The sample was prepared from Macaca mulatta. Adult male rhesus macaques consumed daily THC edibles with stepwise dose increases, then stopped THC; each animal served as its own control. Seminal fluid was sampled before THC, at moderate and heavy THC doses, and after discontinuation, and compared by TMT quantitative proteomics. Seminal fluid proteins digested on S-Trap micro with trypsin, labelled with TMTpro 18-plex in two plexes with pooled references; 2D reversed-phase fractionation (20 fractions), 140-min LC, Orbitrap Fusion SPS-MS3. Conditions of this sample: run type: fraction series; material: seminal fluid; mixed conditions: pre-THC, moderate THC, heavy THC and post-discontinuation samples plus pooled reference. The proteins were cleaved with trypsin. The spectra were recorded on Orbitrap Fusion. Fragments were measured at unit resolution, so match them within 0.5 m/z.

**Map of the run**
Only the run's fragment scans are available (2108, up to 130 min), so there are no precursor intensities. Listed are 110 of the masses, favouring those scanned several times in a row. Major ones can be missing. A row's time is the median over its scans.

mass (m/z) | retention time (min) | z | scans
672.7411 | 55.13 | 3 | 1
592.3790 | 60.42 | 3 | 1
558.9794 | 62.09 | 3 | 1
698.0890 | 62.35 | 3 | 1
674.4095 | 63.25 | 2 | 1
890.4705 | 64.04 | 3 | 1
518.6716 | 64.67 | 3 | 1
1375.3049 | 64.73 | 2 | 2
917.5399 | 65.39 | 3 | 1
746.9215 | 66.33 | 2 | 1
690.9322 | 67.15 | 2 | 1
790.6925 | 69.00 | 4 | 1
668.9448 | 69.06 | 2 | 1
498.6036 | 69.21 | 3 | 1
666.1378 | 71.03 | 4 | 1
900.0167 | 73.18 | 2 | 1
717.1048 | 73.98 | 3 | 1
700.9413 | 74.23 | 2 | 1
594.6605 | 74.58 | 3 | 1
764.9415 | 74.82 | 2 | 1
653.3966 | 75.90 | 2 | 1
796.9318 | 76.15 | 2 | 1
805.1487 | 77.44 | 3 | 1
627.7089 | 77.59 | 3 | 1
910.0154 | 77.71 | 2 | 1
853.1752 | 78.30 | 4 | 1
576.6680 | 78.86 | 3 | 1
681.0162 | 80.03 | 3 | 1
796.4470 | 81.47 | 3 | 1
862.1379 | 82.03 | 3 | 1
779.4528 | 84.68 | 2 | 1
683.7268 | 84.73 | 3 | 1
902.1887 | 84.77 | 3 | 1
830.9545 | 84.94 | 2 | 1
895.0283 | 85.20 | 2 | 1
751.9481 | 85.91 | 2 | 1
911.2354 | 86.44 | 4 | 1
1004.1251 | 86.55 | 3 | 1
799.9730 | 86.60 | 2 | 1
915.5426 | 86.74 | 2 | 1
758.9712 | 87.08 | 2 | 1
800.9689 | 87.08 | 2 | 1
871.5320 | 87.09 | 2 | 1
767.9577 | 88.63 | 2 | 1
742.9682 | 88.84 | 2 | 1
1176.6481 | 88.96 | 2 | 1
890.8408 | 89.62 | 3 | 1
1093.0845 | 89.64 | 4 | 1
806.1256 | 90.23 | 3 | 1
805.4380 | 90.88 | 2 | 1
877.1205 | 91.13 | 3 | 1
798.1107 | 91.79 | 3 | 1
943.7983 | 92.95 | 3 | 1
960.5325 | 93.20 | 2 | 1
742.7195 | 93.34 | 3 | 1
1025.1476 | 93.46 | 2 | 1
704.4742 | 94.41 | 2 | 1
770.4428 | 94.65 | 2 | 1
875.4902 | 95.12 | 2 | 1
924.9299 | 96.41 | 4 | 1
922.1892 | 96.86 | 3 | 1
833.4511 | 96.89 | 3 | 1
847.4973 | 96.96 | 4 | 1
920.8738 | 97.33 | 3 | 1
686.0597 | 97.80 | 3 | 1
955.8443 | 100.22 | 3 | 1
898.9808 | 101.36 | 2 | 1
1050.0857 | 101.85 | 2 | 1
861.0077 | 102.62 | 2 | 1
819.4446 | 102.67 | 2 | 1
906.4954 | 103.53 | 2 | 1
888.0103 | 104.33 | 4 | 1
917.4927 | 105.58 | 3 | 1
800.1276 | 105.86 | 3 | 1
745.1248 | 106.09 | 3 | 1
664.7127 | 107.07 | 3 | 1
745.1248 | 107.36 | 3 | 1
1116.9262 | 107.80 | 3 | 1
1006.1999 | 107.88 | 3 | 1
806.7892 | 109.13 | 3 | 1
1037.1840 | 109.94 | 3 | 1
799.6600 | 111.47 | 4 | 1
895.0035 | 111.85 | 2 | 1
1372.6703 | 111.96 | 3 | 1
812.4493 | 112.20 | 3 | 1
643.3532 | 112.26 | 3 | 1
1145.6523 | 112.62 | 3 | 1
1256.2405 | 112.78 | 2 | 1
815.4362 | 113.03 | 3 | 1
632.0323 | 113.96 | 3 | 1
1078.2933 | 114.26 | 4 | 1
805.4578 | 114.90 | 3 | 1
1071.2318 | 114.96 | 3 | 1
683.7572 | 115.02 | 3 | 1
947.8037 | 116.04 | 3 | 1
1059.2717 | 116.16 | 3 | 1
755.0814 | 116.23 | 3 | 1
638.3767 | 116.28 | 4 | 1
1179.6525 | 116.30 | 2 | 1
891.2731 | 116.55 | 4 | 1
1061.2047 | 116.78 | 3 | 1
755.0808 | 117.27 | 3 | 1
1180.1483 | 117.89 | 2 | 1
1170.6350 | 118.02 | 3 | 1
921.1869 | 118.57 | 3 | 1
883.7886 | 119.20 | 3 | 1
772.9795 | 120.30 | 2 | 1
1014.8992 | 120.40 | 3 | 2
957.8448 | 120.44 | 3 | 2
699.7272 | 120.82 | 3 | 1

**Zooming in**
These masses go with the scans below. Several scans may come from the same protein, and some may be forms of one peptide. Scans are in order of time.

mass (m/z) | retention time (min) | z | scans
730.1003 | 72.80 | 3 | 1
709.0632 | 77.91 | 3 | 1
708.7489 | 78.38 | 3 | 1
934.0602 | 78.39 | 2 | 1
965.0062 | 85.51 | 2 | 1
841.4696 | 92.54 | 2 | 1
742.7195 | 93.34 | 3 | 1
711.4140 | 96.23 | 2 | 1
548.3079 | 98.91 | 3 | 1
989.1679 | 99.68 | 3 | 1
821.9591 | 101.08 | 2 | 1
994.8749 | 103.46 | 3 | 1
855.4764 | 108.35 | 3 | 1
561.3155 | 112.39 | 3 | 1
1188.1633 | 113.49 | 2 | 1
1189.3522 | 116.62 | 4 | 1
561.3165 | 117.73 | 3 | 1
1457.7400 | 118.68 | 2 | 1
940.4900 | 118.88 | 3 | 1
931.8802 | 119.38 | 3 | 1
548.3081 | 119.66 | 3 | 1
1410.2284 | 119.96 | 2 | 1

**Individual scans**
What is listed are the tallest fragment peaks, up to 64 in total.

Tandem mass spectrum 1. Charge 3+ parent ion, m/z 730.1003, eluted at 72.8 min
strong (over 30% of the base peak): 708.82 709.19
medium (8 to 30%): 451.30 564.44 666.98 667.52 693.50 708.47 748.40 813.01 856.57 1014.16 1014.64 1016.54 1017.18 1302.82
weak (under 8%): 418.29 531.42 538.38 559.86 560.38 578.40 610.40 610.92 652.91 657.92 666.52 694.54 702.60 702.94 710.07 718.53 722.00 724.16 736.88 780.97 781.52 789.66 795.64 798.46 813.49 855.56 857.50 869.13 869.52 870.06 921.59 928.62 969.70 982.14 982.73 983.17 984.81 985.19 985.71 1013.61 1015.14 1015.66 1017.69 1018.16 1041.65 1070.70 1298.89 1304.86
Peak identities: 451.30 is y1 +K[+304.2071] | 564.44 is y2 +L | 693.50 is y3 +E | 856.57 is y4 +Y | 969.70 is y5 +I | 1070.70 is y6 +T | 1304.86 is y8 +YA | 652.91 is y8^2+ | 559.86 is b4^2+ | 610.40 is b5^2+ +T | 666.98 is b6^2+ +I | 748.40 is b7^2+ +Y | 813.01 is b8^2+ +E | 869.52 is b9^2+ +L | 694.54 is y3 13C | 857.50 is y4 13C
Sequence: [+304.2071]-K[+304.2071]M[+15.9949]YATIYELK[+304.2071]
Match probability: 0.99
Protein: Lipocalin 2 (LCN2, H9H4D4)

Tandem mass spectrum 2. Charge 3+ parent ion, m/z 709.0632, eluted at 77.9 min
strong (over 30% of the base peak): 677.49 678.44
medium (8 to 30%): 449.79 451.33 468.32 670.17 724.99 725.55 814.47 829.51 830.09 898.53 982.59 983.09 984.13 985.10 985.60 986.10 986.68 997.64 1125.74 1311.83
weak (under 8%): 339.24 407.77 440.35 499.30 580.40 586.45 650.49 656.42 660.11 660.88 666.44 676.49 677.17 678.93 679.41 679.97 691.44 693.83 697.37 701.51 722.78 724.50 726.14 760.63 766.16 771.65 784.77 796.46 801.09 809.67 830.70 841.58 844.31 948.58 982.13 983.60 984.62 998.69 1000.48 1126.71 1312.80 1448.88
Peak identities: 451.33 is y1 +K[+304.2071] | 580.40 is y2 +E | 677.49 is y3 +P | 339.24 is y3^2+ | 814.47 is y4 +H | 407.77 is y4^2+ | 1000.48 is y5 +W | 724.50 is y9^2+ | 468.32 is b1 +[+304.2071]-Y | 841.58 is b4 +PIY | 898.53 is b5 +G | 449.79 is b5^2+ | 997.64 is b6 +V | 499.30 is b6^2+ | 1125.74 is b7 +Q | 1311.83 is b8 +W | 656.42 is b8^2+ | 1448.88 is b9 +H | 796.46 is y4-H2O | 982.59 is y5-H2O | 440.35 is a1 | 650.49 is a3 | 998.69 is b6 13C | 1126.71 is b7 13C | 1312.80 is b8 13C
Sequence: [+304.2071]-YPIYGVQWHPEK[+304.2071]
Match probability: 0.99
Protein: folate gamma-glutamyl hydrolase (GGH, F7E4X1)

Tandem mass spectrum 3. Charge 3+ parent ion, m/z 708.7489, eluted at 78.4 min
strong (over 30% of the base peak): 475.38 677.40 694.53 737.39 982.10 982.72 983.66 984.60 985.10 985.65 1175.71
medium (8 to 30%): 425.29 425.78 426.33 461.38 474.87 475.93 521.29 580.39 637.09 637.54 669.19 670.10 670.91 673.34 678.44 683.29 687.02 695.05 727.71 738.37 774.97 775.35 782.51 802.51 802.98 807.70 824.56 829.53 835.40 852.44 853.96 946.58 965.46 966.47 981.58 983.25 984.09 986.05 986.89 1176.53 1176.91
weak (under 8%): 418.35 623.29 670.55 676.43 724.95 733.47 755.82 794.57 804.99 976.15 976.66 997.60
Peak identities: 521.29 is y4 | 737.39 is y6 +SE | 852.44 is y7 +D | 965.46 is y8 +I | 1175.71 is y10 +PI | 853.96 is y12^2+ +K[+304.2071]V | 418.35 is b1 +[+304.2071]-L | 475.38 is b3^2+ +K[+304.2071]V | 637.09 is b6^2+ +PII | 694.53 is b7^2+ +D | 802.51 is b9^2+ +SE | 966.47 is y8 13C | 1176.53 is y10 13C
Sequence: [+304.2071]-LK[+304.2071]VPIIDSEVC[+57.0215]SR
Match probability: 0.99
Protein: Serine protease 22 (PRSS22, A0A1D5R5A4)

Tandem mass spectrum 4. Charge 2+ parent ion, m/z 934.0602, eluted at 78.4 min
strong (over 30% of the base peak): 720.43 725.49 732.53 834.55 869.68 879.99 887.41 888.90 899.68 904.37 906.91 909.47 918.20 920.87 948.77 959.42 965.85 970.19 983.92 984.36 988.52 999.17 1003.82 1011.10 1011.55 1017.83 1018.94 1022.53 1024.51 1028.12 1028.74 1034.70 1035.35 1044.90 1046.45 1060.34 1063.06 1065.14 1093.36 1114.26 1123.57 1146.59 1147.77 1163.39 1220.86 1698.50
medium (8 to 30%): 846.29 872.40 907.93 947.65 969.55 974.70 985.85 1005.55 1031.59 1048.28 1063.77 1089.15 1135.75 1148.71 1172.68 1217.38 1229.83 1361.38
Peak identities: 720.43 is y4 | 834.55 is y5 +N | 947.65 is y6 +L | 1135.75 is y8 +ST | 732.53 is b4 | 1147.77 is b8 | 1031.59 is y7-NH3 | 1148.71 is b8 13C
Sequence: [+304.2071]-SNIISTLNPTAK[+304.2071]
Match probability: 0.75
Protein: Glutaminyl-peptide cyclotransferase (QPCT, G7N9U7), if the peptide is right

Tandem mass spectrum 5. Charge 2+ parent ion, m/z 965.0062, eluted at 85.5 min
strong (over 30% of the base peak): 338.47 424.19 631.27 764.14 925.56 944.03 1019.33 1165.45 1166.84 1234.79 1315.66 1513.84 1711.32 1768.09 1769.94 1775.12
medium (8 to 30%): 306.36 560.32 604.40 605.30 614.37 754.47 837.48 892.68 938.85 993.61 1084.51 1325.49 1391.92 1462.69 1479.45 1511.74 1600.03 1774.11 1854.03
Peak identities: 614.37 is y2 +YK[+304.2071] | 892.68 is y4 +YD | 993.61 is y5 +T | 1165.45 is y7 +AT | 1325.49 is y8 +C[+57.0215] | 1511.74 is y9 +W | 604.40 is b2 +[+304.2071]-LW | 764.14 is b3 +C[+57.0215] | 1315.66 is b8 | 1019.33 is b6-H2O
Sequence: [+304.2071]-LWC[+57.0215]ATTYDYK[+304.2071]
Match probability: 0.99
Protein: Protein sel-1 homolog 1 (SEL1L, A0A5F8A6T8)

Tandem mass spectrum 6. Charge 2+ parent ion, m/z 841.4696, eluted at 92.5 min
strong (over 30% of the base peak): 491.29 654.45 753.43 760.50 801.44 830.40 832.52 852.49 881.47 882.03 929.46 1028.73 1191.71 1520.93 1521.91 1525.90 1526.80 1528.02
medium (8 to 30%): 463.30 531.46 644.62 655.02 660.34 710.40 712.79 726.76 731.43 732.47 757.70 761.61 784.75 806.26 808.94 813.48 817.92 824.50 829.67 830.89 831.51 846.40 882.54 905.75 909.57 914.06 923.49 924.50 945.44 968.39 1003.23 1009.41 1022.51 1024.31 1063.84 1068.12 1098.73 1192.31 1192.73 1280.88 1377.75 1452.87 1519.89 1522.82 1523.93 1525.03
Peak identities: 660.34 is y7 | 830.40 is y9 +GL | 929.46 is y10 +V | 1028.73 is y11 +V | 1191.71 is y12 +Y | 491.29 is b1 +[+304.2071]-W | 654.45 is b2 +Y | 753.43 is b3 +V | 852.49 is b4 +V | 909.57 is b5 +G | 1022.51 is b6 +L | 1280.88 is b9 +SGN | 813.48 is y9-NH3 | 463.30 is a1 | 824.50 is a4 | 832.52 is precursor-H2O^2+
Sequence: [+304.2071]-WYVVGLSGNAVGR
Match probability: 0.99
Protein: Lipocalin 2 (LCN2, H9H4D4)

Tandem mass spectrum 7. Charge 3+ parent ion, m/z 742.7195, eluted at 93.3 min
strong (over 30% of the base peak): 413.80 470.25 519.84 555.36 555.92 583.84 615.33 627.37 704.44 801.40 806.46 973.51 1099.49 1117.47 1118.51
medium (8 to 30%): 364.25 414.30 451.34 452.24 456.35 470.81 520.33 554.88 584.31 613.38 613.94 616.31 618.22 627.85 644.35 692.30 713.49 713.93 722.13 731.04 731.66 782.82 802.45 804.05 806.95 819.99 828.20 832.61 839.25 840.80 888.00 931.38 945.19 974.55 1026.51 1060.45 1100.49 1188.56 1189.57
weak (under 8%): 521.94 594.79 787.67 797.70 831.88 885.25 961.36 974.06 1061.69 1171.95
Peak identities: 452.24 is y3 +NYR | 615.33 is y4 +Y | 801.40 is y5 +W | 973.51 is y7 +N[+0.9840]G | 1060.45 is y8 +S | 1117.47 is y9 +G | 1188.56 is y10 +A | 594.79 is y10^2+ | 644.35 is y11^2+ +V | 364.25 is b3^2+ +[+304.2071]-HWV | 413.80 is b4^2+ +V | 470.25 is b5^2+ +I | 519.84 is b6^2+ +V | 555.36 is b7^2+ +A | 583.84 is b8^2+ +G | 627.37 is b9^2+ +S | 713.49 is b11^2+ +N[+0.9840]G | 806.46 is b12^2+ +W | 888.00 is b13^2+ +Y | 945.19 is b14^2+ +N | 1026.51 is b15^2+ +Y | 521.94 is y8-H2O^2+ | 704.44 is b11-H2O^2+ | 797.70 is b12-H2O^2+ | 414.30 is a1 | 616.31 is y4 13C | 802.45 is y5 13C | 1118.51 is y9 13C | 1189.57 is y10 13C
Sequence: [+304.2071]-HWVVIVAGSN[+0.9840]GWYNYR
Match probability: 0.90
Protein: Legumain (LGMN, G7MZ11)

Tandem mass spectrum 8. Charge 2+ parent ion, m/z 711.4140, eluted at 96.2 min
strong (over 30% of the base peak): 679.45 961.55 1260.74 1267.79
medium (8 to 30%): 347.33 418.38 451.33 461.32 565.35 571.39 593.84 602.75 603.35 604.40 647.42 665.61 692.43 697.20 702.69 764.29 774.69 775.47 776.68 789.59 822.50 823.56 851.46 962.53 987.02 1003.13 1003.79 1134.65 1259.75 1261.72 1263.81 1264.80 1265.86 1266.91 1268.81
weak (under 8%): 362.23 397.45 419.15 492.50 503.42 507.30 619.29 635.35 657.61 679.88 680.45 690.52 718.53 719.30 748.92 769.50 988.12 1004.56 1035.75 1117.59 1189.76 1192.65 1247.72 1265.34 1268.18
Peak identities: 571.39 is y5 | 718.53 is y6 +F | 775.47 is y7 +G | 961.55 is y8 +W | 362.23 is b1 +[+304.2071]-G | 461.32 is b2 +V | 647.42 is b3 +W | 851.46 is b5 +GF | 1134.65 is b8 +PSV | 1247.72 is b9 +L | 1117.59 is b8-NH3 | 619.29 is a3 | 702.69 is precursor-H2O^2+ | 962.53 is y8 13C
Sequence: [+304.2071]-GVWGFPSVLR
Match probability: 0.90
Protein: Ig-like domain-containing protein (EGK_18625, G7MWV9)

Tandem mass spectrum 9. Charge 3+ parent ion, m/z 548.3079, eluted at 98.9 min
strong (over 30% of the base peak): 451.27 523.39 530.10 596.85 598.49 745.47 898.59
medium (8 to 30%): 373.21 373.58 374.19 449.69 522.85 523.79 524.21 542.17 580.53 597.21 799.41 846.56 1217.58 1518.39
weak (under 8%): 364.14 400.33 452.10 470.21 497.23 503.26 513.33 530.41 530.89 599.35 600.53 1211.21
Peak identities: 451.27 is y1 +K[+304.2071] | 598.49 is y2 +F | 745.47 is y3 +F | 373.21 is y3^2+ | 799.41 is b4 | 400.33 is b4^2+ | 898.59 is b5 +V | 449.69 is b5^2+ | 523.39 is b6^2+ +F | 596.85 is b7^2+ +F | 580.53 is y2-H2O | 452.10 is y1 13C | 599.35 is y2 13C
Sequence: [+304.2071]-EYAMVFFK[+304.2071]
Match probability: 0.99
Protein: Lipocalin 2 (LCN2, H9H4D4)

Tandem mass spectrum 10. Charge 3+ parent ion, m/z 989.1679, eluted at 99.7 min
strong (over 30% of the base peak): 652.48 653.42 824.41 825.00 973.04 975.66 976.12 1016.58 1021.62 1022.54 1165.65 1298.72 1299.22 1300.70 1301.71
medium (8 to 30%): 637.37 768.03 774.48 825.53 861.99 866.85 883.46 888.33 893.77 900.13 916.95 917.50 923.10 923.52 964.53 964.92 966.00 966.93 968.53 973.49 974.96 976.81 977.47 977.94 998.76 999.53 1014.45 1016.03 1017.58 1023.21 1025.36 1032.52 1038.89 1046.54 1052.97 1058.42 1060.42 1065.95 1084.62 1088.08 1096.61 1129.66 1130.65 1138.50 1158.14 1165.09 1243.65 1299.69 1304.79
Peak identities: 637.37 is y6 | 774.48 is y7 +H | 888.33 is y8 +N | 1016.58 is y9 +Q | 1129.66 is y10 +I | 1243.65 is y11 +N | 1300.70 is y12 +G | 973.04 is y18^2+ | 652.48 is b3 +[+304.2071]-TFV | 1021.62 is b7 | 1304.79 is b10 +PGE | 861.99 is b14^2+ | 975.66 is b16^2+ +NI | 1096.61 is b18^2+ +QN | 1165.09 is b19^2+ +H | 1298.72 is b22^2+ +PGL | 999.53 is y9-NH3 | 653.42 is b3 13C | 1017.58 is y9 13C | 1022.54 is b7 13C | 1130.65 is y10 13C | 1301.71 is y12 13C
Sequence: [+304.2071]-TFVPGSQPGEFTLGNIQNHPGLTSY
Match probability: 0.99
Protein: Lipocalin 2 (LCN2, H9H4D4)

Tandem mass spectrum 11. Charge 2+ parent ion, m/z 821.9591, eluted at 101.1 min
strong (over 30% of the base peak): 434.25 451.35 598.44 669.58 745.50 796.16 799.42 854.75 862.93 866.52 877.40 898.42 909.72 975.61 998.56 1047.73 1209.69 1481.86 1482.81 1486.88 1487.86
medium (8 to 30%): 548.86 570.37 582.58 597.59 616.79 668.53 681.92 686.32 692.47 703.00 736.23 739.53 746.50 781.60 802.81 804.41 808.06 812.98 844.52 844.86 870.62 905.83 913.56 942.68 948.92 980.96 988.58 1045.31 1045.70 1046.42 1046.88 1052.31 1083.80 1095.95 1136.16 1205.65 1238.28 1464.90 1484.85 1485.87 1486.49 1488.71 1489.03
Same neutral mass as scan 9, at another charge, but 2 min later. The peaks in common include scan 9's b4, b5, y1, y2 and y3.
Peak identities: 451.35 is y1 +K[+304.2071] | 598.44 is y2 +F | 745.50 is y3 +F | 844.52 is y4 +V | 975.61 is y5 +M | 1209.69 is y7 +YA | 434.25 is b1 +[+304.2071]-E | 799.42 is b4 +YAM | 898.42 is b5 +V | 1045.70 is b6 +F | 812.98 is precursor-H2O^2+ | 746.50 is y3 13C
Sequence: [+304.2071]-EYAMVFFK[+304.2071]
Match probability: 0.99
Protein: Lipocalin 2 (LCN2, H9H4D4)

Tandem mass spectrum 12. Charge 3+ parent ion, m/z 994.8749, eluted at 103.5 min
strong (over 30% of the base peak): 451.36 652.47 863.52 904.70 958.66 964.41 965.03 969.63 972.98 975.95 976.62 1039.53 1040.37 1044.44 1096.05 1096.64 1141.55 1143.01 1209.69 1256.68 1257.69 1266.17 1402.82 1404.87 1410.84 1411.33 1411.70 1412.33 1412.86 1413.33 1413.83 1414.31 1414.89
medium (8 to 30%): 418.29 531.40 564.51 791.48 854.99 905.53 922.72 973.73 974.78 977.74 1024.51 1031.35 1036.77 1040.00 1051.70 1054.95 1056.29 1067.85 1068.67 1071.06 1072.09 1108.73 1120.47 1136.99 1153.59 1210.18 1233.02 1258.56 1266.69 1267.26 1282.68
Peak identities: 451.36 is y1 +K[+304.2071] | 564.51 is y2 +L | 791.48 is y4 +NI | 904.70 is y5 +I | 863.52 is y9^2+ | 1044.44 is y12^2+ +MDD | 1282.68 is y16^2+ | 418.29 is b1 +[+304.2071]-L | 531.40 is b2 +I | 1141.55 is b7 | 1256.68 is b8 +D | 1039.53 is b12^2+ | 1096.05 is b13^2+ +I | 1209.69 is b15^2+ +NI | 1266.17 is b16^2+ +L | 1108.73 is y13-H2O^2+ | 905.53 is y5 13C
Sequence: [+304.2071]-LIC[+57.0215]GFMDDC[+57.0215]K[+304.2071]NDINILK[+304.2071] selected as M+1
Match probability: 0.99
Protein: Golgi apparatus protein 1 (GLG1, A0A1D5Q1M7)

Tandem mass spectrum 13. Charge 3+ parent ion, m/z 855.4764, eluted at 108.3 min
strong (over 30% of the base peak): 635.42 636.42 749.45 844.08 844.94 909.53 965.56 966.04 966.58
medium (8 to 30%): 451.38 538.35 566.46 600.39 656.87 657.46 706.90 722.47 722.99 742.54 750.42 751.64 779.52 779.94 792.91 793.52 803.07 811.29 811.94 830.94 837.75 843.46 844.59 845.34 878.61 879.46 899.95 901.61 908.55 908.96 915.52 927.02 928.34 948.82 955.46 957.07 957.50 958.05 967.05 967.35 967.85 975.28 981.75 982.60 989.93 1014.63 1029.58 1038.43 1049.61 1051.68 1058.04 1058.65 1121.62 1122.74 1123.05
Peak identities: 451.38 is y1 +K[+304.2071] | 538.35 is y2 +S | 635.42 is y3 +P | 749.45 is y4 +N | 878.61 is y5 +E | 1121.62 is y7 +NE | 722.47 is b10^2+ | 779.52 is b11^2+ +N | 844.08 is b12^2+ +E | 908.55 is b13^2+ +E | 965.56 is b14^2+ +N | 636.42 is y3 13C | 750.42 is y4 13C | 879.46 is y5 13C | 1122.74 is y7 13C
Sequence: [+304.2071]-SIHLFIDSLLNEENPSK[+304.2071]
Match probability: 0.90
Protein: Lipoprotein lipase (LPL, A0A5K1VTR4)

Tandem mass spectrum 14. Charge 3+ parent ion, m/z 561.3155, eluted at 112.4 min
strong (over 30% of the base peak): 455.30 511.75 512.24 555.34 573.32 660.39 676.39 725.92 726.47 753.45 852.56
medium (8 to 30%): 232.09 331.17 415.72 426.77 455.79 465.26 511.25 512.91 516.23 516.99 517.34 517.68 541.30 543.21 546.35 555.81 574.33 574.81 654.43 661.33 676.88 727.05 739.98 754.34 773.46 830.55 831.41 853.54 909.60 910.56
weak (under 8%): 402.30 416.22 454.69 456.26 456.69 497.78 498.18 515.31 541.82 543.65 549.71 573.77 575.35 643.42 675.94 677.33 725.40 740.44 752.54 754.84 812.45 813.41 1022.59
Same neutral mass as scan 6, at another charge, but 20 min later. The peaks in common include scan 6's b2, b3, b4, b5, b6, y7 and y9.
Peak identities: 232.09 is y2 +GR | 331.17 is y3 +V | 402.30 is y4 +A | 516.23 is y5 +N | 573.32 is y6 +G | 660.39 is y7 +S | 773.46 is y8 +L | 830.55 is y9 +G | 415.72 is y9^2+ | 465.26 is y10^2+ +V | 654.43 is b2 +[+304.2071]-WY | 753.45 is b3 +V | 852.56 is b4 +V | 909.60 is b5 +G | 455.30 is b5^2+ | 1022.59 is b6 +L | 511.75 is b6^2+ | 676.39 is b10^2+ | 725.92 is b11^2+ +V | 643.42 is y7-NH3 | 812.45 is y9-H2O | 546.35 is b7-H2O^2+ | 574.81 is b8-H2O^2+ | 725.40 is a3 | 661.33 is y7 13C | 754.34 is b3 13C | 831.41 is y9 13C | 853.54 is b4 13C | 910.56 is b5 13C
Sequence: [+304.2071]-WYVVGLSGNAVGR
Match probability: 0.99
Protein: Lipocalin 2 (LCN2, H9H4D4)

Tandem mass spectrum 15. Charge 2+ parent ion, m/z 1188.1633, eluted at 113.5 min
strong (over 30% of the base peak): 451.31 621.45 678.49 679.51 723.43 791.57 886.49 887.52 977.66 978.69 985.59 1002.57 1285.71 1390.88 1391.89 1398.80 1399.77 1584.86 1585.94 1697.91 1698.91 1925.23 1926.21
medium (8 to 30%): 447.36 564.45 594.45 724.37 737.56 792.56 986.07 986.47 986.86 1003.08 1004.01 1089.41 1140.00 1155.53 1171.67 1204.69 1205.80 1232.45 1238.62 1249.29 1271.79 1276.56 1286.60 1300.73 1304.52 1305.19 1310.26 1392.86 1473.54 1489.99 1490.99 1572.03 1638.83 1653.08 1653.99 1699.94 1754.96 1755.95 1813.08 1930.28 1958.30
Peak identities: 451.31 is y1 +K[+304.2071] | 564.45 is y2 +I | 621.45 is y3 +G | 678.49 is y4 +G | 791.57 is y5 +L | 977.66 is y6 +W | 1204.69 is y8 +NI | 1390.88 is y10 +GE | 1489.99 is y11 +V | 1653.08 is y12 +Y | 447.36 is b2 +[+304.2071]-AA | 594.45 is b3 +F | 723.43 is b4 +E | 886.49 is b5 +Y | 985.59 is b6 +V | 1171.67 is b8 +GE | 1285.71 is b9 +N | 1398.80 is b10 +I | 1584.86 is b11 +W | 1697.91 is b12 +L | 1754.96 is b13 +G | 679.51 is y4 13C | 724.37 is b4 13C | 792.56 is y5 13C | 978.69 is y6 13C | 1205.80 is y8 13C | 1286.60 is b9 13C | 1391.89 is y10 13C | 1399.77 is b10 13C | 1490.99 is y11 13C | 1585.94 is b11 13C | 1653.99 is y12 13C | 1698.91 is b12 13C
Sequence: [+304.2071]-AAFEYVGENIWLGGIK[+304.2071]
Match probability: 0.99
Protein: GLIPR1 like 1 (GLIPR1L1, F7BL97)

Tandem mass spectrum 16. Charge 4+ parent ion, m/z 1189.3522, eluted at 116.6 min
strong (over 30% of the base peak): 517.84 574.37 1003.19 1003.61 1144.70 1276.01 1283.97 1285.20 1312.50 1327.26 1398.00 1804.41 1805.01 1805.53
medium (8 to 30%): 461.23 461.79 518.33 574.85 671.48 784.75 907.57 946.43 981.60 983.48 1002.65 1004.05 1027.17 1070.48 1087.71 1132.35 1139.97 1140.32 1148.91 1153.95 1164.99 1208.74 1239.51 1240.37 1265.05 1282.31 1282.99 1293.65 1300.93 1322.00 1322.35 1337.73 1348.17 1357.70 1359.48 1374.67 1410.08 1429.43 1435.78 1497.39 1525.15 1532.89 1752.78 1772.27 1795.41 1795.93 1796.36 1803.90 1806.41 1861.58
Peak identities: 907.57 is y5 | 1208.74 is y8 +STI | 1337.73 is y9 +E | 1803.90 is y28^2+ | 461.23 is b2 +[+304.2071]-GV | 671.48 is b4 +PI | 517.84 is b7^2+ +LHL | 574.37 is b8^2+ +I | 1359.48 is b33^3+ | 1002.65 is y6-H2O | 1003.61 is y6-NH3 | 1435.78 is y10-NH3 | 1285.20 is b20-H2O^2+
Sequence: [+304.2071]-GVPILHLIPSPFPEVWHTM[+15.9949]DDNEENLDESTIDNLNK[+304.2071] selected as M+1
Match probability: 0.45
Could also be: [+304.2071]-GVPILHLIPSPFPEVWHTM[+15.9949]DDNEEN[+0.9840]LDESTIDNLNK[+304.2071] - 0.20; [+304.2071]-GVPILHLIPSPFPEVWHTM[+15.9949]DDN[+0.9840]EENLDESTIDNLNK[+304.2071] - 0.20
Protein: Glutaminyl-peptide cyclotransferase (QPCT, G7N9U7), if the peptide is right

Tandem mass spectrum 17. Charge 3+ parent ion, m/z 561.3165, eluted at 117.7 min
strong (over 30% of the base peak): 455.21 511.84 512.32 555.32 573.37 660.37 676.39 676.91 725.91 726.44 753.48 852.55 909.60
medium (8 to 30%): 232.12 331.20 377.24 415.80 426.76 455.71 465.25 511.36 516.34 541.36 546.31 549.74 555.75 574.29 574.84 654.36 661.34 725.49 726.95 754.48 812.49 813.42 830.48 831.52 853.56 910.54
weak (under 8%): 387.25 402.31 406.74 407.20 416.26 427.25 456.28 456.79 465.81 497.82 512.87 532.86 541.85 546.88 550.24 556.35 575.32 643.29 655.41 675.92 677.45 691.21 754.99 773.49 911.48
Same precursor as scan 14, but 5 min later. Recurring here: scan 14's y4, y5, y6, y7, y8, y9, y9^2+ and y10^2+.
Peak identities: 232.12 is y2 +GR | 402.31 is y4 +AV | 516.34 is y5 +N | 573.37 is y6 +G | 660.37 is y7 +S | 773.49 is y8 +L | 387.25 is y8^2+ | 830.48 is y9 +G | 415.80 is y9^2+ | 465.25 is y10^2+ +V | 654.36 is b2 +[+304.2071]-WY | 753.48 is b3 +V | 852.55 is b4 +V | 909.60 is b5 +G | 511.84 is b6^2+ +L | 676.39 is b10^2+ | 725.91 is b11^2+ +V | 812.49 is y9-H2O | 406.74 is y9-H2O^2+ | 546.31 is b7-H2O^2+ | 574.84 is b8-H2O^2+ | 725.49 is a3 | 574.29 is y6 13C | 655.41 is b2 13C | 661.34 is y7 13C | 831.52 is y9 13C | 853.56 is b4 13C | 910.54 is b5 13C
Sequence: [+304.2071]-WYVVGLSGNAVGR
Match probability: 0.99
Protein: Lipocalin 2 (LCN2, H9H4D4)

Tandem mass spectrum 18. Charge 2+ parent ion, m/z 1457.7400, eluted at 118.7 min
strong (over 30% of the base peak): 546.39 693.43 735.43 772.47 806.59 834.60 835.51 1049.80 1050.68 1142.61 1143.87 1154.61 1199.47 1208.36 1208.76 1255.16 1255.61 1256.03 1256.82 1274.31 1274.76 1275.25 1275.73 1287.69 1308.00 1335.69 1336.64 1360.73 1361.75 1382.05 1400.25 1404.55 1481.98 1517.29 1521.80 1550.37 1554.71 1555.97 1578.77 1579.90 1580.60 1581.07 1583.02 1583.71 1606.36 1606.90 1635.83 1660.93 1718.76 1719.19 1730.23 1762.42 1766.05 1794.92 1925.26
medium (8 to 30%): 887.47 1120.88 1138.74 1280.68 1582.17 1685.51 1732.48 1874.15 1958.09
Peak identities: 772.47 is y7 | 887.47 is y8 +D | 1335.69 is y12 | 1521.80 is y13 +W | 1794.92 is y15 +C[+57.0215]L | 546.39 is b2 +[+304.2071]-QL | 693.43 is b3 +F | 806.59 is b4 +I | 1049.80 is b7 +GGE | 1120.88 is b8 +A | 1280.68 is b9 +C[+57.0215] | 1766.05 is b13 | 1050.68 is b7 13C | 1336.64 is y12 13C
Sequence: [+304.2071]-QLFIGGEAC[+57.0215]LWGEYVDATNLTPR
Match probability: 0.99
Protein: Beta-hexosaminidase (HEXB, A0A5F7ZGX4)

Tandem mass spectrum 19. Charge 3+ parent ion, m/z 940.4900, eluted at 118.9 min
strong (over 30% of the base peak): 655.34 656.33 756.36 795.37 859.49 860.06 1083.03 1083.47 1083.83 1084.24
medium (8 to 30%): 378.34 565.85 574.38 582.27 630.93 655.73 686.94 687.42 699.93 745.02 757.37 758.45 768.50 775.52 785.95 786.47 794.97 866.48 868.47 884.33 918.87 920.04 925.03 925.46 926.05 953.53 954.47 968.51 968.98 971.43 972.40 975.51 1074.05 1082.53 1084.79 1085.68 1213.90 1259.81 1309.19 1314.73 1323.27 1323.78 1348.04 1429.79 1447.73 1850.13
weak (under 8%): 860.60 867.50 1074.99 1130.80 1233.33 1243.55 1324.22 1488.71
Peak identities: 655.34 is y5 | 756.36 is y6 +T | 884.33 is y7 +Q | 971.43 is y8 +S | 1447.73 is y12 | 1130.80 is b7 | 565.85 is b7^2+ | 1259.81 is b8 +E | 686.94 is b9^2+ +I | 795.37 is b11^2+ +DT | 868.47 is b12^2+ +F | 925.46 is b13^2+ +L | 968.98 is b14^2+ +S | 1083.03 is b16^2+ +QT | 1323.27 is b20^2+ | 866.48 is y7-H2O | 953.53 is y8-H2O | 785.95 is b11-H2O^2+ | 859.49 is b12-H2O^2+ | 1074.05 is b16-H2O^2+ | 757.37 is y6 13C | 867.50 is y7-H2O 13C | 972.40 is y8 13C
Sequence: [+304.2071]-LQADWVLEIDTFLSQTPYGYR
Match probability: 0.90
Protein: Glutaminyl-peptide cyclotransferase (QPCT, G7N9U7)

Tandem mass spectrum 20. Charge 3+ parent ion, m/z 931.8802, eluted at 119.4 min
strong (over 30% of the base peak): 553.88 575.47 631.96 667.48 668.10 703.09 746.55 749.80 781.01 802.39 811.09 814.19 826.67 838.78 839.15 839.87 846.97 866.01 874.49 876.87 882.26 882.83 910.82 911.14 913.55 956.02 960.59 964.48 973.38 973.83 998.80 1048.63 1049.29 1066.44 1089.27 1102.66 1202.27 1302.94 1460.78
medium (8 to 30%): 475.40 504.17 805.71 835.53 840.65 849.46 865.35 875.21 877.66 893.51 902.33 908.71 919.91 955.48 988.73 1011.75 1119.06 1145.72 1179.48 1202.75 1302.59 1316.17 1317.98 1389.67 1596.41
Peak identities: 504.17 is y4 | 874.49 is y7 +EQL | 973.38 is y8 +V | 1102.66 is y9 +E | 1302.59 is y11 +EA | 1389.67 is y12 +S | 1460.78 is y13 +A | 475.40 is b3^2+ +[+304.2071]-K[+304.2071]IV | 575.47 is b5^2+ +SL | 631.96 is b6^2+ +L | 667.48 is b7^2+ +A | 703.09 is b8^2+ +A | 746.55 is b9^2+ +S | 811.09 is b10^2+ +E | 846.97 is b11^2+ +A | 911.14 is b12^2+ +E | 960.59 is b13^2+ +V | 1089.27 is b15^2+ +EQ | 1145.72 is b16^2+ +L | 1202.27 is b17^2+ +L | 955.48 is y8-H2O | 902.33 is b12-H2O^2+
Sequence: [+304.2071]-K[+304.2071]IVSLLAASEAEVEQLLSER
Match probability: 0.99
Protein: Legumain (LGMN, G7MZ11)

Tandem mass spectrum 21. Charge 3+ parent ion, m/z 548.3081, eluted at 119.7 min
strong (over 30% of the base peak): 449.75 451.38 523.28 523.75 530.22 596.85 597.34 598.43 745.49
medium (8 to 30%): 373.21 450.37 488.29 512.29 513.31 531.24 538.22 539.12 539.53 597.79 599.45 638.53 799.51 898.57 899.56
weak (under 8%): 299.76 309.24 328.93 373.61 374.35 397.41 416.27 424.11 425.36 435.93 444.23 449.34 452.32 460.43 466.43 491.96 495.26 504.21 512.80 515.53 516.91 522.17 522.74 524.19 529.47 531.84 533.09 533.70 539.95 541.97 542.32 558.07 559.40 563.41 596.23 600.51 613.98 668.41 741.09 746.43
Same precursor as scan 9, but 21 min later. Shared peaks include scan 9's b5, b5^2+, b6^2+, b7^2+, y1, y2, y3 and y3^2+.
Peak identities: 451.38 is y1 +K[+304.2071] | 598.43 is y2 +F | 745.49 is y3 +F | 373.21 is y3^2+ | 488.29 is y5^2+ +MV | 597.34 is b2 +[+304.2071]-EY | 668.41 is b3 +A | 799.51 is b4 +M | 898.57 is b5 +V | 449.75 is b5^2+ | 523.28 is b6^2+ +F | 596.85 is b7^2+ +F | 452.32 is y1 13C | 599.45 is y2 13C | 746.43 is y3 13C | 899.56 is b5 13C
Sequence: [+304.2071]-EYAMVFFK[+304.2071]
Match probability: 0.99
Protein: Lipocalin 2 (LCN2, H9H4D4)

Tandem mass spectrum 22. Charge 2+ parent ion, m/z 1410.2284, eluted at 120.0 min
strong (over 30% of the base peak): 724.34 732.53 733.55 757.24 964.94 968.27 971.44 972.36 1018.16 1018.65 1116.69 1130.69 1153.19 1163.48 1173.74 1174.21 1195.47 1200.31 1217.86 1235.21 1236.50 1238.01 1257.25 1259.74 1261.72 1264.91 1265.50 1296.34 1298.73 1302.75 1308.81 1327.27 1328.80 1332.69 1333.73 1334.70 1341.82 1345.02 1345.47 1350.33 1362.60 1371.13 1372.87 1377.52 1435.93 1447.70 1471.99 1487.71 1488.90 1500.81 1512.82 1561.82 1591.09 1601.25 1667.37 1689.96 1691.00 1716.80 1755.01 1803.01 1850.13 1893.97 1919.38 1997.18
The same neutral mass as scan 19, in a different charge state. The peaks in common include scan 19's b7, b8, y8 and y12.
Peak identities: 971.44 is y8 | 1332.69 is y11 +TFL | 1447.70 is y12 +D | 1689.96 is y14 +EI | 1803.01 is y15 +L | 732.53 is b4 | 1130.69 is b7 +WVL | 1259.74 is b8 +E | 1372.87 is b9 +I | 1333.73 is y11 13C | 1691.00 is y14 13C
Sequence: [+304.2071]-LQADWVLEIDTFLSQTPYGYR
Match probability: 0.90
Protein: Glutaminyl-peptide cyclotransferase (QPCT, G7N9U7)

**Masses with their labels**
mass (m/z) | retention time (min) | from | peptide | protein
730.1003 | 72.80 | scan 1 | [+304.2071]-K[+304.2071]M[+15.9949]YATIYELK[+304.2071] | LCN2
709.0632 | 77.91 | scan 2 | [+304.2071]-YPIYGVQWHPEK[+304.2071] | GGH
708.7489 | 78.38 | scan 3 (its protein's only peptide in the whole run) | [+304.2071]-LK[+304.2071]VPIIDSEVC[+57.0215]SR | PRSS22 (rests on one peptide)
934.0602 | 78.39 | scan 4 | [+304.2071]-SNIISTLNPTAK[+304.2071] (uncertain) | QPCT, if the peptide is right
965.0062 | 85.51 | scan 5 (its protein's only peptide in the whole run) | [+304.2071]-LWC[+57.0215]ATTYDYK[+304.2071] | SEL1L (rests on one peptide)
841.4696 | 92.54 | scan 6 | [+304.2071]-WYVVGLSGNAVGR | LCN2
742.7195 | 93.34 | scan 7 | [+304.2071]-HWVVIVAGSN[+0.9840]GWYNYR | LGMN
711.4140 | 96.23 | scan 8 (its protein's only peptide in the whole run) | [+304.2071]-GVWGFPSVLR | Ig-like domain-containing protein (G7MWV9) (rests on one peptide)
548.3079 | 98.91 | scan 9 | [+304.2071]-EYAMVFFK[+304.2071] | LCN2
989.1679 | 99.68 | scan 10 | [+304.2071]-TFVPGSQPGEFTLGNIQNHPGLTSY | LCN2
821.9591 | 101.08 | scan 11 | [+304.2071]-EYAMVFFK[+304.2071] | LCN2
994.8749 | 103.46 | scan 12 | [+304.2071]-LIC[+57.0215]GFMDDC[+57.0215]K[+304.2071]NDINILK[+304.2071] selected as M+1 | GLG1
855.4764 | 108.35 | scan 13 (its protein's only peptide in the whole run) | [+304.2071]-SIHLFIDSLLNEENPSK[+304.2071] | LPL (rests on one peptide)
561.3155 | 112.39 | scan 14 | [+304.2071]-WYVVGLSGNAVGR | LCN2
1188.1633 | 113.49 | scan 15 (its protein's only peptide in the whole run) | [+304.2071]-AAFEYVGENIWLGGIK[+304.2071] | GLIPR1L1 (rests on one peptide)
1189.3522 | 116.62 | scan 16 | [+304.2071]-GVPILHLIPSPFPEVWHTM[+15.9949]DDNEENLDESTIDNLNK[+304.2071] selected as M+1 (only a guess) | QPCT, if the peptide is right
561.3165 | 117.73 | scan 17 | [+304.2071]-WYVVGLSGNAVGR | LCN2
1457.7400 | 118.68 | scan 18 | [+304.2071]-QLFIGGEAC[+57.0215]LWGEYVDATNLTPR | HEXB
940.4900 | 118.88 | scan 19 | [+304.2071]-LQADWVLEIDTFLSQTPYGYR | QPCT
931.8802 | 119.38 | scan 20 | [+304.2071]-K[+304.2071]IVSLLAASEAEVEQLLSER | LGMN
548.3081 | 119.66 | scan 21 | [+304.2071]-EYAMVFFK[+304.2071] | LCN2
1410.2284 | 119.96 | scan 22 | [+304.2071]-LQADWVLEIDTFLSQTPYGYR | QPCT

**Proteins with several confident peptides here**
- Scans 1, 6, 9, 10, 11, 14, 17 and 21: 4 peptides of Lipocalin 2 (LCN2, H9H4D4). These scans cover residues 90-102, 109-118, 141-165 and 176-183 of its 237 residues.
- Scans 7 and 20: 2 peptides of Legumain (LGMN, G7MZ11). These scans cover residues 29-44 and 351-370 of its 433 residues.